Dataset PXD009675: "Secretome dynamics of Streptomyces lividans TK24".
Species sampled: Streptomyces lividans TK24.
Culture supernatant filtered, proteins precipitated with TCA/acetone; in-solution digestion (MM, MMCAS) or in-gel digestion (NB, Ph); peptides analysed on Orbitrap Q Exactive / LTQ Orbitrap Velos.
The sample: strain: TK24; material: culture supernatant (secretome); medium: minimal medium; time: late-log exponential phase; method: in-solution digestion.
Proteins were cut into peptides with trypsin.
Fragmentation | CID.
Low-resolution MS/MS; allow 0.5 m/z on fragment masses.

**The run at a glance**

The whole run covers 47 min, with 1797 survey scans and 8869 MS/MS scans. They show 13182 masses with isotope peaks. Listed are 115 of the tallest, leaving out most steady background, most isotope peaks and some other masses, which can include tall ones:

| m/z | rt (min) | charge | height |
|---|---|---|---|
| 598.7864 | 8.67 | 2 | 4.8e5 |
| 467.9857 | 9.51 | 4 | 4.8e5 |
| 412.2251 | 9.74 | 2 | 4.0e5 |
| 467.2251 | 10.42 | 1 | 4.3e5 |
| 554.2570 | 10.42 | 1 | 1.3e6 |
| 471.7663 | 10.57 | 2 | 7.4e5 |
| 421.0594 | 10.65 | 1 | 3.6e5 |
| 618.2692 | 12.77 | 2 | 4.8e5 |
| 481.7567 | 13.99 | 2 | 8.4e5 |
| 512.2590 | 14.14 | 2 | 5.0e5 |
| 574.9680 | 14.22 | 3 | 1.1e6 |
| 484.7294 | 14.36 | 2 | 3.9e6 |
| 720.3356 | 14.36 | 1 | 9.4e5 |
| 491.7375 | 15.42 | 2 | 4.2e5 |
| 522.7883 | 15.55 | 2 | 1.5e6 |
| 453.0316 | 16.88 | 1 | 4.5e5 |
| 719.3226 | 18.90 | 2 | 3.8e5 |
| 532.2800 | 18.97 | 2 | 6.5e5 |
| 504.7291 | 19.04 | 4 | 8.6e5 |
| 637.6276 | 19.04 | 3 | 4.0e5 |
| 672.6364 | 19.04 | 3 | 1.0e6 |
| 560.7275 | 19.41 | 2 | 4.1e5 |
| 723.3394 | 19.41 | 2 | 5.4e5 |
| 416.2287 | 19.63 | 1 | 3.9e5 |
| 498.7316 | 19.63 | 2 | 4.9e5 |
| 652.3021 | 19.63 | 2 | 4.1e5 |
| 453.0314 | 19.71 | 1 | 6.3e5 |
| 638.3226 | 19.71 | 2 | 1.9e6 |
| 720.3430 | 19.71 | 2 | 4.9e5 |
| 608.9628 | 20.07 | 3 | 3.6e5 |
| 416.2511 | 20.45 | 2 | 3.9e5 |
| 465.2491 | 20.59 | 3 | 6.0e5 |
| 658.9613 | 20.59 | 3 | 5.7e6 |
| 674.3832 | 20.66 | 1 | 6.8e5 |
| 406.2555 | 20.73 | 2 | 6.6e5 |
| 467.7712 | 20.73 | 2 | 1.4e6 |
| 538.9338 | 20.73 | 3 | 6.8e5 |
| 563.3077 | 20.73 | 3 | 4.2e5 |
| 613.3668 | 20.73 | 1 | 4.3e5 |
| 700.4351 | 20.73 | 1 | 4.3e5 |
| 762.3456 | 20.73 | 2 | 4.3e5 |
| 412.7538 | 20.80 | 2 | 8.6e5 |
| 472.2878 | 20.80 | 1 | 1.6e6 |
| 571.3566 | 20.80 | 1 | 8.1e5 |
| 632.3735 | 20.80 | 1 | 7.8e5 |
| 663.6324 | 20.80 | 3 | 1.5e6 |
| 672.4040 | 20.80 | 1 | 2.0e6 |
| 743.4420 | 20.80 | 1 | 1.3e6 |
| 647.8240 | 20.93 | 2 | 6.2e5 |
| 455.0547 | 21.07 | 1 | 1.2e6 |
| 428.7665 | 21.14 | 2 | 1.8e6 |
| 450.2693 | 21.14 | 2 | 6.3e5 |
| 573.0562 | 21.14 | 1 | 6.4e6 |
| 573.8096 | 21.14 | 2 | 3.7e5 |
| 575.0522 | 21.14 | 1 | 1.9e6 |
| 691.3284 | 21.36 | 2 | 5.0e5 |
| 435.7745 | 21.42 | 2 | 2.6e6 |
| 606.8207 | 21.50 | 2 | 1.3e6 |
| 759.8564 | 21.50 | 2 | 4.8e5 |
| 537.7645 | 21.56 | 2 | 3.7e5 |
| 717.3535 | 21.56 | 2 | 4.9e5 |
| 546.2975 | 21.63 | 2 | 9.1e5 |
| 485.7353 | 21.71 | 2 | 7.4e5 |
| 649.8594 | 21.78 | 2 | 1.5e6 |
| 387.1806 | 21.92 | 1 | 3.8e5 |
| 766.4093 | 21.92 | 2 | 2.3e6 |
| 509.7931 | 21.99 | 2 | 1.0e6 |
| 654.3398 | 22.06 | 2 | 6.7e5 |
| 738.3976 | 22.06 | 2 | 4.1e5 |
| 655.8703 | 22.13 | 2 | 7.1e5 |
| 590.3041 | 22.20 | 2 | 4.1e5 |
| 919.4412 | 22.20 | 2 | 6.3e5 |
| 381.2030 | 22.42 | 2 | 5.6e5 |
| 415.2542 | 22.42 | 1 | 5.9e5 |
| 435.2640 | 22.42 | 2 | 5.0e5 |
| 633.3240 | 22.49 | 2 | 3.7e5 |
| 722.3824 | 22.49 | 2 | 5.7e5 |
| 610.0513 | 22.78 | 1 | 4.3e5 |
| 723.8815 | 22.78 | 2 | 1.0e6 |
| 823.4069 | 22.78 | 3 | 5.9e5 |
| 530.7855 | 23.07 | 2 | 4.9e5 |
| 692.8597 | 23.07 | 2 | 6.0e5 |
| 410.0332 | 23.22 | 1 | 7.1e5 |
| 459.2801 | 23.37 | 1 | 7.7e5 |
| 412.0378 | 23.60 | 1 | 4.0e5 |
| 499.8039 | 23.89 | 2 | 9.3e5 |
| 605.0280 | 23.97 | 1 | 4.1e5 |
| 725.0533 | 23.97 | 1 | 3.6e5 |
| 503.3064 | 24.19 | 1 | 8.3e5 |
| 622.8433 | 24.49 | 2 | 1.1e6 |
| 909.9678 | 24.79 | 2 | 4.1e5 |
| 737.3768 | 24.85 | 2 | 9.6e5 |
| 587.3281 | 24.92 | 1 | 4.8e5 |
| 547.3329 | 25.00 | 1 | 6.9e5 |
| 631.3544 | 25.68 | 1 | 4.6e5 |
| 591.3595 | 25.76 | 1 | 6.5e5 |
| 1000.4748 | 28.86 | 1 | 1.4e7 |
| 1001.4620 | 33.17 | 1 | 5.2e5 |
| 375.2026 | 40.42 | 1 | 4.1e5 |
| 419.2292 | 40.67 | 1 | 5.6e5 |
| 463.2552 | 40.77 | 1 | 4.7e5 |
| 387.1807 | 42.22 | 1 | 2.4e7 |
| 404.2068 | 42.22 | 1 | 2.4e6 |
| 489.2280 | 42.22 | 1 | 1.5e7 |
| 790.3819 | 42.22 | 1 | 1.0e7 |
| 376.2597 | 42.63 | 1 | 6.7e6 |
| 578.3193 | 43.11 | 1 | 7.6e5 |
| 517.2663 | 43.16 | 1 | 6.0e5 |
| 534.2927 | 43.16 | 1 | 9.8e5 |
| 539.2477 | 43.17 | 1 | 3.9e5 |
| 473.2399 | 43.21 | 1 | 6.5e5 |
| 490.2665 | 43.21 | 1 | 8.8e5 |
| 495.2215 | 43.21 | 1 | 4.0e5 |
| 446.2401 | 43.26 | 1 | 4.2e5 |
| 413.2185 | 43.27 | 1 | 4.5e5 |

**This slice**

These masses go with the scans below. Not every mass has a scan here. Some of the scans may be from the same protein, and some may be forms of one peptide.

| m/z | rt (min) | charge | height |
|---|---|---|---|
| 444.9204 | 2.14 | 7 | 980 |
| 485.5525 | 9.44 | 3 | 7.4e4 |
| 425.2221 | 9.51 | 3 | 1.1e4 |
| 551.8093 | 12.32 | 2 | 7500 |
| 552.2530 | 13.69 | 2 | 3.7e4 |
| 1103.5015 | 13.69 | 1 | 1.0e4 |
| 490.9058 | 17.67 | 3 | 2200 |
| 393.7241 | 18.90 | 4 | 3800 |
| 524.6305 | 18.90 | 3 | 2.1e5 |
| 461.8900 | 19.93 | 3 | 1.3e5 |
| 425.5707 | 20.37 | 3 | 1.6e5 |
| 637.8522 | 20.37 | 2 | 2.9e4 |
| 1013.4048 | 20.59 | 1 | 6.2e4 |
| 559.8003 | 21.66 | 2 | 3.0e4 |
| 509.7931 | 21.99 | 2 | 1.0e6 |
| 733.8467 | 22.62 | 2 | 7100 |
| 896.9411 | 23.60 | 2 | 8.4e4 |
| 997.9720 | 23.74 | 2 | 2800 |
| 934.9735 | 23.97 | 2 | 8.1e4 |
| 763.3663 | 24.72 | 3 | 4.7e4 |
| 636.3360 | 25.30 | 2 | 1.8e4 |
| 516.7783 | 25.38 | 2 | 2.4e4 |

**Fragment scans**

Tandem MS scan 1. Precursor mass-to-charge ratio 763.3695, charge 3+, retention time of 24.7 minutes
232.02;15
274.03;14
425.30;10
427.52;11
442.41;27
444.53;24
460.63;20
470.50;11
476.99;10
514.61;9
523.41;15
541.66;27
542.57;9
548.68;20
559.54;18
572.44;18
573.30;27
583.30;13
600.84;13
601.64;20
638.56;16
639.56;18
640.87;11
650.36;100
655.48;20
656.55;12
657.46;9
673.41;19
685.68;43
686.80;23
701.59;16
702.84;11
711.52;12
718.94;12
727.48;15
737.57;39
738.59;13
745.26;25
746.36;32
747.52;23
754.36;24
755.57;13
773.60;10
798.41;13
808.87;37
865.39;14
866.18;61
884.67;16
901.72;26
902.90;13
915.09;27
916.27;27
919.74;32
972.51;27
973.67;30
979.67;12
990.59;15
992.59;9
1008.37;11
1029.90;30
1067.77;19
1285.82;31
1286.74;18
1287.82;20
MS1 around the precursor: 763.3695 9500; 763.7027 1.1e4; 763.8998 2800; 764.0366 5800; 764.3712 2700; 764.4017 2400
Best match: DGTGEVNVFAPGDLGTGEKPDGR - 0.99
Ions assigned: 444.53 [y4]; 572.44 [y5]; 701.59 [y6]; 1029.90 [y10]; 601.64 [y12(2+)]; 685.68 [y14(2+)]; 808.87 [y16(2+)]; 979.67 [y19(2+)]; 1008.37 [y20(2+)]; 559.54 [b6]; 673.41 [b7]; 919.74 [b9]; 990.59 [b10]; 427.52 [y4-NH3]; 442.41 [b5-H2O]; 655.48 [b7-H2O]; 901.72 [b9-H2O]; 973.67 [b10-NH3]; 902.90 [b9-H2O isotope]

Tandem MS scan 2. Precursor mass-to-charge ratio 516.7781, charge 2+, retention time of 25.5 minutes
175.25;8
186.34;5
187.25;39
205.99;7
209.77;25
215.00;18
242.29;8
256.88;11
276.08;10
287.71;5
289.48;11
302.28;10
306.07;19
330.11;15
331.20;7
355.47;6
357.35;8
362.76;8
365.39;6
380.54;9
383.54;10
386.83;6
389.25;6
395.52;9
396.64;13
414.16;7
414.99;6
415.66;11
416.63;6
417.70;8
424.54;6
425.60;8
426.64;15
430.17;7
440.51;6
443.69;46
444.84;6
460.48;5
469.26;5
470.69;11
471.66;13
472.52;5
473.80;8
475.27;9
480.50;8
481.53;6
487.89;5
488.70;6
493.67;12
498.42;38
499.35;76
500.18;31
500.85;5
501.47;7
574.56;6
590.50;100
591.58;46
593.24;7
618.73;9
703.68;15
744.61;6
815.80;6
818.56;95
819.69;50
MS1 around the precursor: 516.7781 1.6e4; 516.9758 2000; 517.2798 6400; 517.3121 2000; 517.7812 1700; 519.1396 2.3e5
Best match: TIDLPGFNR - 0.80
Ions assigned: 175.25 [y1]; 289.48 [y2]; 493.67 [y4]; 590.50 [y5]; 703.68 [y6]; 818.56 [y7]; 443.69 [b4]; 744.61 [b7]; 425.60 [b4-H2O]; 187.25 [a2]; 302.28 [a3]; 444.84 [b4 isotope]; 591.58 [y5 isotope]; 819.69 [y7 isotope]

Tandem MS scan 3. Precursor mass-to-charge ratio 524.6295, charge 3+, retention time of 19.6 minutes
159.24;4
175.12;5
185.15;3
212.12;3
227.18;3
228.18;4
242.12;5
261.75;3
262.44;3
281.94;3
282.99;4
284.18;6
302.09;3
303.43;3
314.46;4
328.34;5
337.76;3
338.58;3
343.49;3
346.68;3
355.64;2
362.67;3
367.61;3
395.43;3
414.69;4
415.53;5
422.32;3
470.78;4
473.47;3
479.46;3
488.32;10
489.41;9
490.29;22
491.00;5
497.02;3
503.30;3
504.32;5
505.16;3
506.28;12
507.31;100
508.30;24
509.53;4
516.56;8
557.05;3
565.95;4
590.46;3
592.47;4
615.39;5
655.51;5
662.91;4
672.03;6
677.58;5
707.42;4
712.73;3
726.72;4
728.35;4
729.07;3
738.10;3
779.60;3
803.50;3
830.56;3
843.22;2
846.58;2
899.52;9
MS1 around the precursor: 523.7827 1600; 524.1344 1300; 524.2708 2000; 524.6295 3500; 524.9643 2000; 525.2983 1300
Best match: TGALVVDKDGKEIAR - 0.98
Ions assigned: 175.12 [y1]; 488.32 [y4]; 516.56 [y9(2+)]; 159.24 [b2]; 899.52 [b9]; 507.31 [y9-H2O(2+)]

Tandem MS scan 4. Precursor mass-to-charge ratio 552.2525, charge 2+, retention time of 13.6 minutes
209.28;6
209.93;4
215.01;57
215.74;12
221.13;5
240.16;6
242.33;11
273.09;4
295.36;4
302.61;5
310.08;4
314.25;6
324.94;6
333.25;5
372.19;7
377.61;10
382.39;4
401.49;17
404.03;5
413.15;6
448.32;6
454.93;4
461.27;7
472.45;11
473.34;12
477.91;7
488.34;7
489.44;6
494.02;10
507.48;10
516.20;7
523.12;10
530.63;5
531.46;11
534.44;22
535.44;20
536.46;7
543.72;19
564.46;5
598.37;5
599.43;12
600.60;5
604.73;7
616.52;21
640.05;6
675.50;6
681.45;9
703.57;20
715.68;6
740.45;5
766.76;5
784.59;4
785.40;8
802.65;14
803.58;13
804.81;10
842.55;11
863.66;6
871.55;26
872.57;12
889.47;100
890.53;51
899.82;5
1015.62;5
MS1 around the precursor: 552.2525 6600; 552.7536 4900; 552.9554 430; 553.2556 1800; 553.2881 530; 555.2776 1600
Best match: TGNQAGSDASPV - 0.99
Ions assigned: 215.01 [y2]; 488.34 [y5]; 703.57 [y8]; 401.49 [b4]; 472.45 [b5]; 616.52 [b7]; 802.65 [b9]; 889.47 [b10]; 598.37 [b7-H2O]; 599.43 [b7-NH3]; 784.59 [b9-H2O]; 785.40 [b9-NH3]; 871.55 [b10-H2O]; 543.72 [precursor-H2O(2+)]; 600.60 [b7-NH3 isotope]; 890.53 [b10 isotope]

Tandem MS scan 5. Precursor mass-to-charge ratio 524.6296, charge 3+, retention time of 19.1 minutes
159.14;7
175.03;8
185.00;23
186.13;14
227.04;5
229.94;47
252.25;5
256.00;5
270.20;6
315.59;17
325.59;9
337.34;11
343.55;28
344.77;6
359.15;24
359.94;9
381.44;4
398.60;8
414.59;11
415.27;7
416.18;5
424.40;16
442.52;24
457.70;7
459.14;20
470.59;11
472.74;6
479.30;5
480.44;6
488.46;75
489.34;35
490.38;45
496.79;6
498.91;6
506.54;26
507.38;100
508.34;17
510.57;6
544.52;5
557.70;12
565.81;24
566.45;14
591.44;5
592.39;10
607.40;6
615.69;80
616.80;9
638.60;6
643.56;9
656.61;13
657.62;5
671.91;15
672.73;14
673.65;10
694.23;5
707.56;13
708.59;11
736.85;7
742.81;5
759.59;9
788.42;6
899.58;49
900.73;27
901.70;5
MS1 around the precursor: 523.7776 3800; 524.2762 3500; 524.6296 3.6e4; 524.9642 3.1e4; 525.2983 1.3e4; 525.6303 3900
Same precursor as scan 3 and at about the same time. Recurring here: that scan's b2, b9 and y4.
Best match: TGALVVDKDGKEIAR - 0.99
Ions assigned: 359.15 [y3]; 488.46 [y4]; 337.34 [y6(2+)]; 459.14 [y8(2+)]; 565.81 [y10(2+)]; 615.69 [y11(2+)]; 671.91 [y12(2+)]; 707.56 [y13(2+)]; 159.14 [b2]; 343.55 [b4]; 442.52 [b5]; 656.61 [b7]; 899.58 [b9]; 507.38 [y9-H2O(2+)]; 424.40 [b5-H2O]; 638.60 [b7-H2O]; 657.62 [b7 isotope]; 900.73 [b9 isotope]

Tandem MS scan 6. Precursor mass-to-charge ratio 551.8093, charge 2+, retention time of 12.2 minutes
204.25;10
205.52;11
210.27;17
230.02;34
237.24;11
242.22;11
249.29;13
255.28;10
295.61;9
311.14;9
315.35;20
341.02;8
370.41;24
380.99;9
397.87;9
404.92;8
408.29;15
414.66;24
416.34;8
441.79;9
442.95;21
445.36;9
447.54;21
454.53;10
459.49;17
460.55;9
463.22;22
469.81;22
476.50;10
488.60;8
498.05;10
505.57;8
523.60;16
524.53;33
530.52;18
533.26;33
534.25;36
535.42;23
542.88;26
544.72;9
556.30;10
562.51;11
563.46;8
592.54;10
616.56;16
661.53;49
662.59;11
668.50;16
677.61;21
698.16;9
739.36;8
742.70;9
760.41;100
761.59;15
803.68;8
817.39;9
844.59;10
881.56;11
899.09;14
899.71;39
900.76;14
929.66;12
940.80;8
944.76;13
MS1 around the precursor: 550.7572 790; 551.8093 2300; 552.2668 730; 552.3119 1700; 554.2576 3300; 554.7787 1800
Best match: TGALVVDKDGK - 0.99
Ions assigned: 204.25 [y2]; 447.54 [y4]; 562.51 [y5]; 661.53 [y6]; 760.41 [y7]; 380.99 [y7(2+)]; 944.76 [y9]; 230.02 [b3]; 899.71 [b9]; 881.56 [b9-H2O]; 315.35 [a4]; 542.88 [precursor-H2O(2+)]; 662.59 [y6 isotope]; 761.59 [y7 isotope]; 900.76 [b9 isotope]

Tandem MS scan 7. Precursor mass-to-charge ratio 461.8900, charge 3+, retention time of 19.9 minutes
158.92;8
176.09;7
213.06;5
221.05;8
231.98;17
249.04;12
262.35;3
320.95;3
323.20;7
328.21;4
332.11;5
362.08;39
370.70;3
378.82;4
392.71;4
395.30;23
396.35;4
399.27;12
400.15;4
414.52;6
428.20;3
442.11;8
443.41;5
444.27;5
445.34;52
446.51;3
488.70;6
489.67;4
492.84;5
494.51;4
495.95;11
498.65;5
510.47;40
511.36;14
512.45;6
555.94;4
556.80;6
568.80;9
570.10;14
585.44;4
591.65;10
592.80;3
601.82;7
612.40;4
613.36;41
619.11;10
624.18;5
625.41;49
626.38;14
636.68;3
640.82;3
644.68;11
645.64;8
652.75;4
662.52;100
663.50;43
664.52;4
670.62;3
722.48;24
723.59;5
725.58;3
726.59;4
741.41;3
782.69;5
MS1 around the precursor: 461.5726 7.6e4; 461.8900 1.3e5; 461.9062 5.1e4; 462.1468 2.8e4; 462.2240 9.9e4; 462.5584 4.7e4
Best match: FTKVDAPDDYGR - 0.99
Ions assigned: 395.30 [y3]; 510.47 [y4]; 625.41 [y5]; 722.48 [y6]; 362.08 [y6(2+)]; 619.11 [y11(2+)]; 249.04 [b2]; 591.65 [b5]; 662.52 [b6]; 396.35 [y3 isotope]; 511.36 [y4 isotope]; 592.80 [b5 isotope]; 626.38 [y5 isotope]; 663.50 [b6 isotope]; 723.59 [y6 isotope]

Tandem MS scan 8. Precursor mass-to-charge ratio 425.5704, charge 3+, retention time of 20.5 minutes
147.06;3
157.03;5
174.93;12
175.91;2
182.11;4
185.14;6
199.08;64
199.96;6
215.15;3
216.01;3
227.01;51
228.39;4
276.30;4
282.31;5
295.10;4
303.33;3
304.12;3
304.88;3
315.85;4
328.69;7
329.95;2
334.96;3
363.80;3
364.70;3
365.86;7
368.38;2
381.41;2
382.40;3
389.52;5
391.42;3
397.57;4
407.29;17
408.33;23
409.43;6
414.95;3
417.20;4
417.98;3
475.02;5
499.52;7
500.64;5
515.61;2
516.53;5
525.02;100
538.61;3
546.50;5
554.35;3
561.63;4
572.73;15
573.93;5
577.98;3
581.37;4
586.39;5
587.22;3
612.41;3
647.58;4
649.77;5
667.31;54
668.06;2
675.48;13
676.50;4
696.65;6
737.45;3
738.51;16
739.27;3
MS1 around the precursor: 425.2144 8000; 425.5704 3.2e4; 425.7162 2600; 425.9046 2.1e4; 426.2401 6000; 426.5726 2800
Best match: LLTTLGDEEKR - 0.90
Ions assigned: 174.93 [y1]; 525.02 [y9(2+)]; 227.01 [b2]; 199.08 [a2]; 572.73 [y10-NH3(2+) or y10-H2O(2+)]

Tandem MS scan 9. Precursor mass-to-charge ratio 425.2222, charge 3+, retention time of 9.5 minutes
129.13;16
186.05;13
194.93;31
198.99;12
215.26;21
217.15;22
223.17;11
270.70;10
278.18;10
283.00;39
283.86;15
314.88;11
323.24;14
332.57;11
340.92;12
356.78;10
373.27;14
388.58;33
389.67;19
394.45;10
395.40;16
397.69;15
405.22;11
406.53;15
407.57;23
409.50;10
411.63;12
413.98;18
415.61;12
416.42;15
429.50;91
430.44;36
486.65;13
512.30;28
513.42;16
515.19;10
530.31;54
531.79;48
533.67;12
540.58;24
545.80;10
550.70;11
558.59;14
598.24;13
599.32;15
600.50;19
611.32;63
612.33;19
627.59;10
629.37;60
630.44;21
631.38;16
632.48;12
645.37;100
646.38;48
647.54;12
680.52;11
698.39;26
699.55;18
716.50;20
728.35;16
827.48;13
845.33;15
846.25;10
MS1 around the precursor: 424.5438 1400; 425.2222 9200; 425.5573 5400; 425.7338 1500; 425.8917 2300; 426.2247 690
Best match: GHTAYVSEPGKK - 0.99
Ions assigned: 429.50 [y4]; 645.37 [y6]; 323.24 [y6(2+)]; 540.58 [y10(2+)]; 194.93 [b2]; 530.31 [b5]; 629.37 [b6]; 716.50 [b7]; 845.33 [b8]; 278.18 [b3-H2O]; 512.30 [b5-H2O]; 430.44 [y4 isotope]; 630.44 [b6 isotope]; 646.38 [y6 isotope]; 846.25 [b8 isotope]

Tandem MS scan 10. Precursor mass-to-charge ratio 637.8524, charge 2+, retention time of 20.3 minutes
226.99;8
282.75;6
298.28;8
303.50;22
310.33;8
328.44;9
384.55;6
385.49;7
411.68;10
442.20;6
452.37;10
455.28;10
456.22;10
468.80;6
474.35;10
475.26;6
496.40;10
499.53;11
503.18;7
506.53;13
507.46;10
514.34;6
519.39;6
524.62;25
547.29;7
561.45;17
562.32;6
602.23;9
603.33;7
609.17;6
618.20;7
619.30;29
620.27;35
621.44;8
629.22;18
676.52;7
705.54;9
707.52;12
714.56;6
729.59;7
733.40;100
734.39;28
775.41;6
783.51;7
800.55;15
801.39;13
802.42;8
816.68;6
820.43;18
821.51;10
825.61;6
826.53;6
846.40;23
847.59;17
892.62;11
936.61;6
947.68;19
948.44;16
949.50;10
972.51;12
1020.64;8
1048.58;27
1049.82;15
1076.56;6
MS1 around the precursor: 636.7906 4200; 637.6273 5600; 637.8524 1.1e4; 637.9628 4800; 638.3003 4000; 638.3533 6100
Best match: LLTTLGDEEKR - 0.99
Ions assigned: 303.50 [y2]; 561.45 [y4]; 676.52 [y5]; 733.40 [y6]; 846.40 [y7]; 947.68 [y8]; 474.35 [y8(2+)]; 1048.58 [y9]; 226.99 [b2]; 328.44 [b3]; 714.56 [b7]; 972.51 [b9]; 310.33 [b3-H2O]; 825.61 [b8-H2O]; 514.34 [a5]; 629.22 [precursor-H2O(2+)]; 562.32 [y4 isotope]; 734.39 [y6 isotope]

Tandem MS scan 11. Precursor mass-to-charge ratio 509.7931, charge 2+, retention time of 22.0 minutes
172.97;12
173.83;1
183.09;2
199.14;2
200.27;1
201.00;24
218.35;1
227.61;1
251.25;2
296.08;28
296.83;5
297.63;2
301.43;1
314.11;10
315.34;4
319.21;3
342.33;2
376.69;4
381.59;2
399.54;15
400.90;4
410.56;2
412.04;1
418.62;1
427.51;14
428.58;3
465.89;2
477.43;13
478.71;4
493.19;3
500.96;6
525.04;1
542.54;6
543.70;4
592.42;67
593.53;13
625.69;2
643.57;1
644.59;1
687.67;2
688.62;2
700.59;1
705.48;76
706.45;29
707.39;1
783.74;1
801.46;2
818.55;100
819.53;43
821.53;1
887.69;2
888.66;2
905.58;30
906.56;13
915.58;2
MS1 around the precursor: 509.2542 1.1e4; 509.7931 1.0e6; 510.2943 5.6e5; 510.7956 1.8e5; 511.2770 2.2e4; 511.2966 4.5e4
Best match: ISLIDTGTAK - 0.99
Ions assigned: 319.21 [y3]; 477.43 [y5]; 592.42 [y6]; 296.83 [y6(2+)]; 705.48 [y7]; 818.55 [y8]; 905.58 [y9]; 201.00 [b2]; 314.11 [b3]; 427.51 [b4]; 542.54 [b5]; 400.90 [y8-H2O(2+)]; 887.69 [y9-H2O]; 172.97 [a2]; 399.54 [a4]; 500.96 [precursor-H2O(2+)]; 428.58 [b4 isotope]; 593.53 [y6 isotope]; 706.45 [y7 isotope]; 819.53 [y8 isotope]; 906.56 [y9 isotope]

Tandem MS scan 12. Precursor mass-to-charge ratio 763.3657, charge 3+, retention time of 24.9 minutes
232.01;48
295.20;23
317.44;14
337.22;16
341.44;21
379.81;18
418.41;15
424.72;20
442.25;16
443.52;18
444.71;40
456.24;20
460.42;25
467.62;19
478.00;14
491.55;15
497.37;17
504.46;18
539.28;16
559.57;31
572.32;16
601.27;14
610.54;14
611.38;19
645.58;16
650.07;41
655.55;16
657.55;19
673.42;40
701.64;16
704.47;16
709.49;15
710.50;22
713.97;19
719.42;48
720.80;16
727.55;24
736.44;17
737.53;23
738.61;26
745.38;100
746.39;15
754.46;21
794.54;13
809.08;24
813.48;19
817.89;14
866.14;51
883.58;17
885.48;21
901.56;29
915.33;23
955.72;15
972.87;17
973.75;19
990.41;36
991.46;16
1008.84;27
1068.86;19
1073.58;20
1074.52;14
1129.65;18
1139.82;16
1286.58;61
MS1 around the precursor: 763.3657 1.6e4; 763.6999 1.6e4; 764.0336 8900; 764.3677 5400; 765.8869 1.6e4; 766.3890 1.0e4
The same precursor as scan 1 and at about the same time. Shared peaks include that scan's b6, b7, b10, y4, y5 and y6.
Best match: DGTGEVNVFAPGDLGTGEKPDGR - 0.90
Ions assigned: 232.01 [y2]; 444.71 [y4]; 572.32 [y5]; 701.64 [y6]; 650.07 [y13(2+)]; 915.33 [y18(2+)]; 460.42 [b5]; 559.57 [b6]; 673.42 [b7]; 990.41 [b10]; 794.54 [b17(2+)]; 442.25 [b5-H2O]; 754.46 [b8-H2O]; 901.56 [b9-H2O]; 991.46 [b10 isotope]

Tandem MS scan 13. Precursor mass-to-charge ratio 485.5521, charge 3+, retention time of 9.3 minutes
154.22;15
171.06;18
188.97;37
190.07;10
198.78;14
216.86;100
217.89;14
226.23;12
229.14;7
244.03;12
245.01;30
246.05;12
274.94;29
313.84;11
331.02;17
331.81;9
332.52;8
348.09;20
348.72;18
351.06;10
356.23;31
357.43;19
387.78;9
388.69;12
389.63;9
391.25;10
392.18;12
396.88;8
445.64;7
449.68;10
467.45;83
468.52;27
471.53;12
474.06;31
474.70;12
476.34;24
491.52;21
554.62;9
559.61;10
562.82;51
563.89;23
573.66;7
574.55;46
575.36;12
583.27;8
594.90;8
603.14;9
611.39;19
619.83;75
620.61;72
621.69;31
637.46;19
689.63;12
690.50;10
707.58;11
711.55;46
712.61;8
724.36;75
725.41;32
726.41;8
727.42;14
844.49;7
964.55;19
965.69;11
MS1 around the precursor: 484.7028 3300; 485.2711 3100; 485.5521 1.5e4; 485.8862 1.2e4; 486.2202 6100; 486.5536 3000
Best match: SENC[+57.0215]PGVHGEAAAR - 0.99
Ions assigned: 574.55 [y6]; 711.55 [y7]; 356.23 [y7(2+)]; 964.55 [y10]; 562.82 [y11(2+)]; 619.83 [y12(2+)]; 229.14 [y2-NH3]; 575.36 [y6 isotope]; 712.61 [y7 isotope]; 965.69 [y10 isotope]

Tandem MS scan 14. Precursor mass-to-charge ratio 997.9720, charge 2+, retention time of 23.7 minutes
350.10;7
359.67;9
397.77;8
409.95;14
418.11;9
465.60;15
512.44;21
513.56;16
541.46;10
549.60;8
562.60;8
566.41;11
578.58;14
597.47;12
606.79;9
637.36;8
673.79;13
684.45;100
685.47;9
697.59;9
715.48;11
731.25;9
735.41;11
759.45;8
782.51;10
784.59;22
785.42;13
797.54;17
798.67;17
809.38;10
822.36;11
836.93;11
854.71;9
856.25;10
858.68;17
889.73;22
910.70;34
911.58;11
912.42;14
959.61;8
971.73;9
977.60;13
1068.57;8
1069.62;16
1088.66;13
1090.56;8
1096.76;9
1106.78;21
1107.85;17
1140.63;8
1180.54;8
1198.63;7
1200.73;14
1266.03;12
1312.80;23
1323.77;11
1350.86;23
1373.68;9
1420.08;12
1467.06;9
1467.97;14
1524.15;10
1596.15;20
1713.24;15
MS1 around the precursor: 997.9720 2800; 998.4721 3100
Best match: TGNQAGSDASPVLLGDYKSD - 0.90
Ions assigned: 512.44 [y4]; 684.45 [y6]; 797.54 [y7]; 910.70 [y8]; 1106.78 [y10]; 597.47 [y11(2+)]; 1198.63 [b13]; 784.59 [b9-H2O]; 1068.57 [b12-NH3]; 1180.54 [b13-H2O]; 1350.86 [b15-H2O]; 685.47 [y6 isotope]; 911.58 [y8 isotope]; 1107.85 [y10 isotope]

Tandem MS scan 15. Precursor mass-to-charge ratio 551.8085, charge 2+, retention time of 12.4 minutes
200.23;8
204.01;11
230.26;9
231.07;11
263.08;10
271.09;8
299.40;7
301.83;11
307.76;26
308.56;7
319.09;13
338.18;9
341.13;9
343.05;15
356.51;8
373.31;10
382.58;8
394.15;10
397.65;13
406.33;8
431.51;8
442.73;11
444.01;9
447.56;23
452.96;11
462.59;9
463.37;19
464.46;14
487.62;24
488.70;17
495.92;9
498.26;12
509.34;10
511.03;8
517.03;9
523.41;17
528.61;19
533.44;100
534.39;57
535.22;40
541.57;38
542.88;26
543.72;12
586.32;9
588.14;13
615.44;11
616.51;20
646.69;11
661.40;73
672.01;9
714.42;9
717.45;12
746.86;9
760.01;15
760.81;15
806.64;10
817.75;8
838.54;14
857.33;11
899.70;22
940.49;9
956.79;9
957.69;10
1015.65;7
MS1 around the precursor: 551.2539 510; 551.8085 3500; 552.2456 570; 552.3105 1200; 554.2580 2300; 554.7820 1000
The same precursor as scan 6 and at about the same time. The peaks in common include that scan's b3, b9, y4 and y6.
Best match: TGALVVDKDGK - 0.99
Ions assigned: 319.09 [y3]; 447.56 [y4]; 661.40 [y6]; 230.26 [b3]; 541.57 [b6]; 899.70 [b9]; 956.79 [b10]; 523.41 [b6-H2O]; 542.88 [precursor-H2O(2+)]

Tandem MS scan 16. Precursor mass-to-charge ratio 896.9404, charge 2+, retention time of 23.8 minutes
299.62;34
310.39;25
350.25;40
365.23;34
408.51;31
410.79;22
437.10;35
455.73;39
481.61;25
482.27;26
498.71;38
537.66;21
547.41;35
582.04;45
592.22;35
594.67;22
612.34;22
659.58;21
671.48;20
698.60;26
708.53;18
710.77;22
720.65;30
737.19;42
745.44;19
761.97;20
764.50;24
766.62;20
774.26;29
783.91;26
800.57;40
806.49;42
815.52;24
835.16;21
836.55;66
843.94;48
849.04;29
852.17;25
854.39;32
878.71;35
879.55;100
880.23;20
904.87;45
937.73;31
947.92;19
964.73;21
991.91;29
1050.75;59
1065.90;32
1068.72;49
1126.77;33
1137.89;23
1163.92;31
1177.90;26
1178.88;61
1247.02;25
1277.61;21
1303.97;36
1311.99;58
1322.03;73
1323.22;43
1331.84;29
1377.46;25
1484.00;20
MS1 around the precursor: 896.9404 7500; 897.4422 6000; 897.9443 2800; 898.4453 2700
Against scan 14, this peptide measures about 202.06 Da lighter. Shifted by that mass: scan 14's y4 to 310.39 (y2 here), y6 to 482.27 (y4 here), y8 to 708.53 (y6 here), y10 to 904.87 (y8 here).
Best match: TGNQAGSDASPVLLGDYK - 0.90
Ions assigned: 310.39 [y2]; 482.27 [y4]; 708.53 [y6]; 904.87 [y8]; 991.91 [y9]; 1177.90 [y11]; 1322.03 [y13]; 1311.99 [b14]; 1484.00 [b16]; 1323.22 [y13 isotope]

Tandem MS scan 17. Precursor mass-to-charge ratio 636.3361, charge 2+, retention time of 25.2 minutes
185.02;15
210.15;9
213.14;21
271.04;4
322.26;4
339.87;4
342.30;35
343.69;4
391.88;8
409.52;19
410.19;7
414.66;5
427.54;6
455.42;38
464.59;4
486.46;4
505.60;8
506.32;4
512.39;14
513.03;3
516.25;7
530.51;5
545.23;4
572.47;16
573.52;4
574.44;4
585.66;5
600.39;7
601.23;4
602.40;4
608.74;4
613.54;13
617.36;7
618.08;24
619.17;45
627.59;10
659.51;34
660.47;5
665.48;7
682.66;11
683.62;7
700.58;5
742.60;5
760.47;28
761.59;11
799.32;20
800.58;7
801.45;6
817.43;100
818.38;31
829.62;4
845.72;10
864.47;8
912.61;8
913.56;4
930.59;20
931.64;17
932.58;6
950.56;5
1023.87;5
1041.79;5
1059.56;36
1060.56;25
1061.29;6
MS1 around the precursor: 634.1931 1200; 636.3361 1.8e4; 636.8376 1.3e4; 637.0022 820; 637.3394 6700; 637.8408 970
Best match: LVELGTSYSFR - 0.99
Ions assigned: 322.26 [y2]; 572.47 [y4]; 659.51 [y5]; 760.47 [y6]; 817.43 [y7]; 930.59 [y8]; 1059.56 [y9]; 530.51 [y9(2+)]; 213.14 [b2]; 342.30 [b3]; 455.42 [b4]; 512.39 [b5]; 613.54 [b6]; 700.58 [b7]; 950.56 [b9]; 742.60 [y6-H2O]; 912.61 [y8-H2O]; 682.66 [b7-H2O]; 845.72 [b8-H2O]; 185.02 [a2]; 427.54 [a4]; 409.52 [y3 or y7(2+)]; 627.59 [precursor-H2O(2+)]; 573.52 [y4 isotope]; 660.47 [y5 isotope]; 761.59 [y6 isotope]; 818.38 [y7 isotope]; 1060.56 [y9 isotope]

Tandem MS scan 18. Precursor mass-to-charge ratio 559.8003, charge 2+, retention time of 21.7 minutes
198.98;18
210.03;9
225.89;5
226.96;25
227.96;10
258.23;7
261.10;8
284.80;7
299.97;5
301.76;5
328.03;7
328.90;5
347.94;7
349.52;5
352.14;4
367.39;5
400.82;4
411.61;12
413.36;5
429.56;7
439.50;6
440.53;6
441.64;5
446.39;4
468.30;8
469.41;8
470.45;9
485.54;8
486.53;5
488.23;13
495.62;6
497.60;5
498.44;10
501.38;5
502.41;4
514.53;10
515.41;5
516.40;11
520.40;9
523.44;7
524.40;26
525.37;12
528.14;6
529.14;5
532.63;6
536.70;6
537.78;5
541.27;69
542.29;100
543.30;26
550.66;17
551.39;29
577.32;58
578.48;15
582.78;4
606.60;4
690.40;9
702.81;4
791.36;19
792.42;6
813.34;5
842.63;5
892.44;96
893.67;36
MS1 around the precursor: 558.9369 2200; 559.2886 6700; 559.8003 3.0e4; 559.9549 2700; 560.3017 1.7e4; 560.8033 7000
Relative to scan 10, this peptide measures about 156.10 Da lighter. The peaks in common include that scan's b2. Moved by the same mass: that scan's y5 to 520.40 (y4 here), y6 to 577.32 (y5 here), y7 to 690.40 (y6 here), y8 to 791.36 (y7 here), y9 to 892.44 (y8 here).
Best match: LLTTLGDEEK - 0.99
Ions assigned: 520.40 [y4]; 577.32 [y5]; 690.40 [y6]; 791.36 [y7]; 892.44 [y8]; 226.96 [b2]; 542.29 [b5]; 258.23 [y2-H2O]; 524.40 [b5-H2O]; 550.66 [precursor-H2O(2+)]; 525.37 [b5-H2O isotope]; 543.30 [b5 isotope]; 578.48 [y5 isotope]; 792.42 [y7 isotope]

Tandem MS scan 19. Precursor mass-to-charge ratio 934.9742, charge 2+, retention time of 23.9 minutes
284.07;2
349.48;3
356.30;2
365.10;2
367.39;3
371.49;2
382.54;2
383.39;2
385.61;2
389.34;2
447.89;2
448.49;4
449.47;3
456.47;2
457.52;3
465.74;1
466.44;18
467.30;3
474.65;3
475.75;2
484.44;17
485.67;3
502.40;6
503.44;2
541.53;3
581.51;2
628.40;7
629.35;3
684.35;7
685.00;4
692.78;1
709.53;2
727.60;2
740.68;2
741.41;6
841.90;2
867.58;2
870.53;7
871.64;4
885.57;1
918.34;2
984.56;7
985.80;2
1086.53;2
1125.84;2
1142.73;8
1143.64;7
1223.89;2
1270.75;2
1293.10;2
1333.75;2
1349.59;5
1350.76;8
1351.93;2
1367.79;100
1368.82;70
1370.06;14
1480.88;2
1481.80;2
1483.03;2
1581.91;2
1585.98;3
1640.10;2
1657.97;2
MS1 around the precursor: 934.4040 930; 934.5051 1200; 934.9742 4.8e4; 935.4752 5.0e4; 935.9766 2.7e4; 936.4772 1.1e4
Best match: TSVTLPQGTNELSGTVAGH - 0.99
Ions assigned: 383.39 [y4]; 541.53 [y6]; 628.40 [y7]; 741.41 [y8]; 870.53 [y9]; 984.56 [y10]; 1142.73 [y12]; 1270.75 [y13]; 1367.79 [y14]; 684.35 [y14(2+)]; 1480.88 [y15]; 1581.91 [y16]; 389.34 [b4]; 502.40 [b5]; 727.60 [b7]; 885.57 [b9]; 1585.98 [b16]; 466.44 [y5-H2O]; 1350.76 [y14-NH3]; 709.53 [b7-H2O]; 867.58 [b9-H2O]; 484.44 [y5 or b5-H2O]; 503.44 [b5 isotope]; 629.35 [y7 isotope]; 871.64 [y9 isotope]; 1143.64 [y12 isotope]; 1351.93 [y14-NH3 isotope]; 1368.82 [y14 isotope]; 1481.80 [y15 isotope]

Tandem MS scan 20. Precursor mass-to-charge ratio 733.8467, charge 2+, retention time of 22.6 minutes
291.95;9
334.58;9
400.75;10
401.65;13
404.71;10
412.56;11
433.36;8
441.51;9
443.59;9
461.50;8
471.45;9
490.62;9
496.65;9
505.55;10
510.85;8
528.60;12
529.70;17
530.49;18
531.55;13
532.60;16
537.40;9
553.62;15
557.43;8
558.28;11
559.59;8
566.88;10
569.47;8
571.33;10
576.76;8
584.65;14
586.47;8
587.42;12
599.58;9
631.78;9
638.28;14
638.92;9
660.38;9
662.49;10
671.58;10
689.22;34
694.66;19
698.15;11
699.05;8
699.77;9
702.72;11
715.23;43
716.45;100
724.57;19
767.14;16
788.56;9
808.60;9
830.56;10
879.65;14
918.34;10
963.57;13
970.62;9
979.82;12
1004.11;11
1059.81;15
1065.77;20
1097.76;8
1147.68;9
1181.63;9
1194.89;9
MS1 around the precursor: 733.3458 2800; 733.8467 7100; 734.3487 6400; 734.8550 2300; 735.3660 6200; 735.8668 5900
Best match: TNADSVAEFAAGGTR - 0.90
Ions assigned: 532.60 [y6]; 808.60 [y8]; 879.65 [y9]; 1065.77 [y11]; 788.56 [b8]; 662.49 [y7-NH3]; 471.45 [b5-H2O]; 571.33 [b6-NH3]

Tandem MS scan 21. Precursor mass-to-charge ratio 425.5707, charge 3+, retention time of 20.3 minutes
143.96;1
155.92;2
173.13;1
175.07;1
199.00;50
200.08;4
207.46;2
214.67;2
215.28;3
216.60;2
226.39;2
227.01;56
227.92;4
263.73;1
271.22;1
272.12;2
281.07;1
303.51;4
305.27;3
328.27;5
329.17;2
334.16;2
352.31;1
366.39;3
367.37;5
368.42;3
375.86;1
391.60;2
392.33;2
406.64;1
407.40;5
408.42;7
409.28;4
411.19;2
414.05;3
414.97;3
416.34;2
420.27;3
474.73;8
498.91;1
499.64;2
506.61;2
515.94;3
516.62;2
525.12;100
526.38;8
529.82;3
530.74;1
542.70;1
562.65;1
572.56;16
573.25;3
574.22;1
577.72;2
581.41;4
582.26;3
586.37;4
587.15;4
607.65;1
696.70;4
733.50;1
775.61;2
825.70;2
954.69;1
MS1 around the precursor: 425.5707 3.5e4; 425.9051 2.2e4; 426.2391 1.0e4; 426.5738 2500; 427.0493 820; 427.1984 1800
Same neutral mass as scan 10, at another charge and at about the same time. Recurring here: that scan's b2, b3 and y8(2+).
Best match: LLTTLGDEEKR - 0.99
Ions assigned: 367.37 [y6(2+)]; 474.73 [y8(2+)]; 525.12 [y9(2+)]; 227.01 [b2]; 328.27 [b3]; 572.56 [y10-H2O(2+)]; 199.00 [a2]

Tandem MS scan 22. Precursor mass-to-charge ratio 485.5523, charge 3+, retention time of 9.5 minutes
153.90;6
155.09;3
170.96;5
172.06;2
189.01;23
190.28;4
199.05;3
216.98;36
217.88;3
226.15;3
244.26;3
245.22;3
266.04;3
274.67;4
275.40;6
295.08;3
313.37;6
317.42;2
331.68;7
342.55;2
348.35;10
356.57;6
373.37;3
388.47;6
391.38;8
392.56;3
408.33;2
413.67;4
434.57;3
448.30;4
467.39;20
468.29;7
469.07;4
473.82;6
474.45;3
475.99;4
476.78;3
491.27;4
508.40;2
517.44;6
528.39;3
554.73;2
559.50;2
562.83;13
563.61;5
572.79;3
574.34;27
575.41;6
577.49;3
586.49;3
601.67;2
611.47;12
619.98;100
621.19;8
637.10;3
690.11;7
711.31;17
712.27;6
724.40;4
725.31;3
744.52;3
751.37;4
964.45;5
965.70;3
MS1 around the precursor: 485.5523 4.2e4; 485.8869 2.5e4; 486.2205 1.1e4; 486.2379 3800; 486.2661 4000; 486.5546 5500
Same precursor as scan 13 and at about the same time. Shared peaks include that scan's y6, y7, y10, y11(2+) and y12(2+).
Best match: SENC[+57.0215]PGVHGEAAAR - 0.99
Ions assigned: 574.34 [y6]; 711.31 [y7]; 964.45 [y10]; 562.83 [y11(2+)]; 619.98 [y12(2+)]; 216.98 [b2]; 491.27 [b4]; 199.05 [b2-H2O]; 189.01 [a2]; 575.41 [y6 isotope]; 712.27 [y7 isotope]

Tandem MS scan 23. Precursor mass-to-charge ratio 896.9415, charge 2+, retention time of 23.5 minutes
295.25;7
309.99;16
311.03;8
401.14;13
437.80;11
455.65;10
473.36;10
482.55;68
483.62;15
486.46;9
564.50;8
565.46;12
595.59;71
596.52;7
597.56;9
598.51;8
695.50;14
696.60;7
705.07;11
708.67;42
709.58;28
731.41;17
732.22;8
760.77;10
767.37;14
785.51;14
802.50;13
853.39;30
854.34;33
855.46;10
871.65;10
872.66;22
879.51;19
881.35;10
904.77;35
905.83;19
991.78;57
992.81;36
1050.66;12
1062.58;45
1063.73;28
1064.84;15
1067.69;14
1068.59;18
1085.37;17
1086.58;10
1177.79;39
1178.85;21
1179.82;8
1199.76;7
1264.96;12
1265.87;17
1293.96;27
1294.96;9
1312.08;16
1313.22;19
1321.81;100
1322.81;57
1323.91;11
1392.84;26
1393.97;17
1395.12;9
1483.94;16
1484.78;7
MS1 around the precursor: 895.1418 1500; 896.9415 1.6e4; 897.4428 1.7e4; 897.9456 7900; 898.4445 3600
The same precursor as scan 16 and at about the same time. The peaks in common include that scan's b16, y4, y6, y8, y9, y11 and y13.
Best match: TGNQAGSDASPVLLGDYK - 0.99
Ions assigned: 482.55 [y4]; 595.59 [y5]; 708.67 [y6]; 904.77 [y8]; 991.78 [y9]; 1062.58 [y10]; 1177.79 [y11]; 1264.96 [y12]; 1321.81 [y13]; 1392.84 [y14]; 401.14 [b4]; 731.41 [b8]; 802.50 [b9]; 1483.94 [b16]; 785.51 [b9-NH3]; 871.65 [b10-H2O]; 872.66 [b10-NH3]; 1067.69 [b12-H2O]; 1068.59 [b12-NH3]; 1293.96 [b14-H2O]; 483.62 [y4 isotope]; 596.52 [y5 isotope]; 732.22 [b8 isotope]; 905.83 [y8 isotope]; 992.81 [y9 isotope]; 1063.73 [y10 isotope]; 1178.85 [y11 isotope]; 1294.96 [b14-H2O isotope]; 1322.81 [y13 isotope]; 1393.97 [y14 isotope]; 1484.78 [b16 isotope]

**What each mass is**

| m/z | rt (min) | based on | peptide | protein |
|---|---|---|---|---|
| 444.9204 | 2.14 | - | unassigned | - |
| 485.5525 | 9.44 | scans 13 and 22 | SENC[+57.0215]PGVHGEAAAR | Secreted protein (A0ABN4E4M7) |
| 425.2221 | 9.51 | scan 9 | GHTAYVSEPGKK | Secreted protein (A0ABN4E4M7) |
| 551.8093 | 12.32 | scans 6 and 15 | TGALVVDKDGK | Secreted protein (A0ABN4E4M7) |
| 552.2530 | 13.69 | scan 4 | TGNQAGSDASPV | Secreted protein (A0ABN4E4M7) |
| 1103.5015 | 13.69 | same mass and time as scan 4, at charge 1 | TGNQAGSDASPV | Secreted protein (A0ABN4E4M7) |
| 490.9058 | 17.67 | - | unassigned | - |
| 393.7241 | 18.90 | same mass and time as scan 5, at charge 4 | TGALVVDKDGKEIAR | Secreted protein (A0ABN4E4M7) |
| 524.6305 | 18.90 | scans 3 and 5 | TGALVVDKDGKEIAR | Secreted protein (A0ABN4E4M7) |
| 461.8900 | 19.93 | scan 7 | FTKVDAPDDYGR | Secreted protein (A0ABN4E4M7) |
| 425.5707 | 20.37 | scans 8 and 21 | LLTTLGDEEKR | Secreted protein (A0ABN4E4M7) |
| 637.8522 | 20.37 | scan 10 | LLTTLGDEEKR | Secreted protein (A0ABN4E4M7) |
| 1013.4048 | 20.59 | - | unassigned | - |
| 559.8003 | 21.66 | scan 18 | LLTTLGDEEK | Secreted protein (A0ABN4E4M7) |
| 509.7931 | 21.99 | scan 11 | ISLIDTGTAK | Secreted protein (A0ABN4E4M7) |
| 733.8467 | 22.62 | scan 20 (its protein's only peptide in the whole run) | TNADSVAEFAAGGTR | Secreted solute binding protein (A0ABM5QXG5) (rests on one peptide) |
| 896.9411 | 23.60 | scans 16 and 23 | TGNQAGSDASPVLLGDYK | Secreted protein (A0ABN4E4M7) |
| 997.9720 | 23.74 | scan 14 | TGNQAGSDASPVLLGDYKSD | Secreted protein (A0ABN4E4M7) |
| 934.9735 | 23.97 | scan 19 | TSVTLPQGTNELSGTVAGH | Secreted protein (A0ABN4E4M7) |
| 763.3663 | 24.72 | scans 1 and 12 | DGTGEVNVFAPGDLGTGEKPDGR | Secreted protein (A0ABN4E4M7) |
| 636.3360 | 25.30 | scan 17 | LVELGTSYSFR | Secreted protein (A0ABN4E4M7) |
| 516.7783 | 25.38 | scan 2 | TIDLPGFNR (uncertain) | Secreted protein (A0ABN4E4M7), if the peptide is right |

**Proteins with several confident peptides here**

- Scans 1, 3, 4, 5, 6, 7, 8, 9, 10, 11, 12, 13, 14, 15, 16, 17, 18, 19, 21, 22 and 23: 14 peptides of Secreted protein (SLIV_35580, A0ABN4E4M7). These scans cover residues 138-160, 180-219, 239-270, 281-290, 293-303, 359-370 and 384-402 of its 402 residues. Scan 2 may belong here too.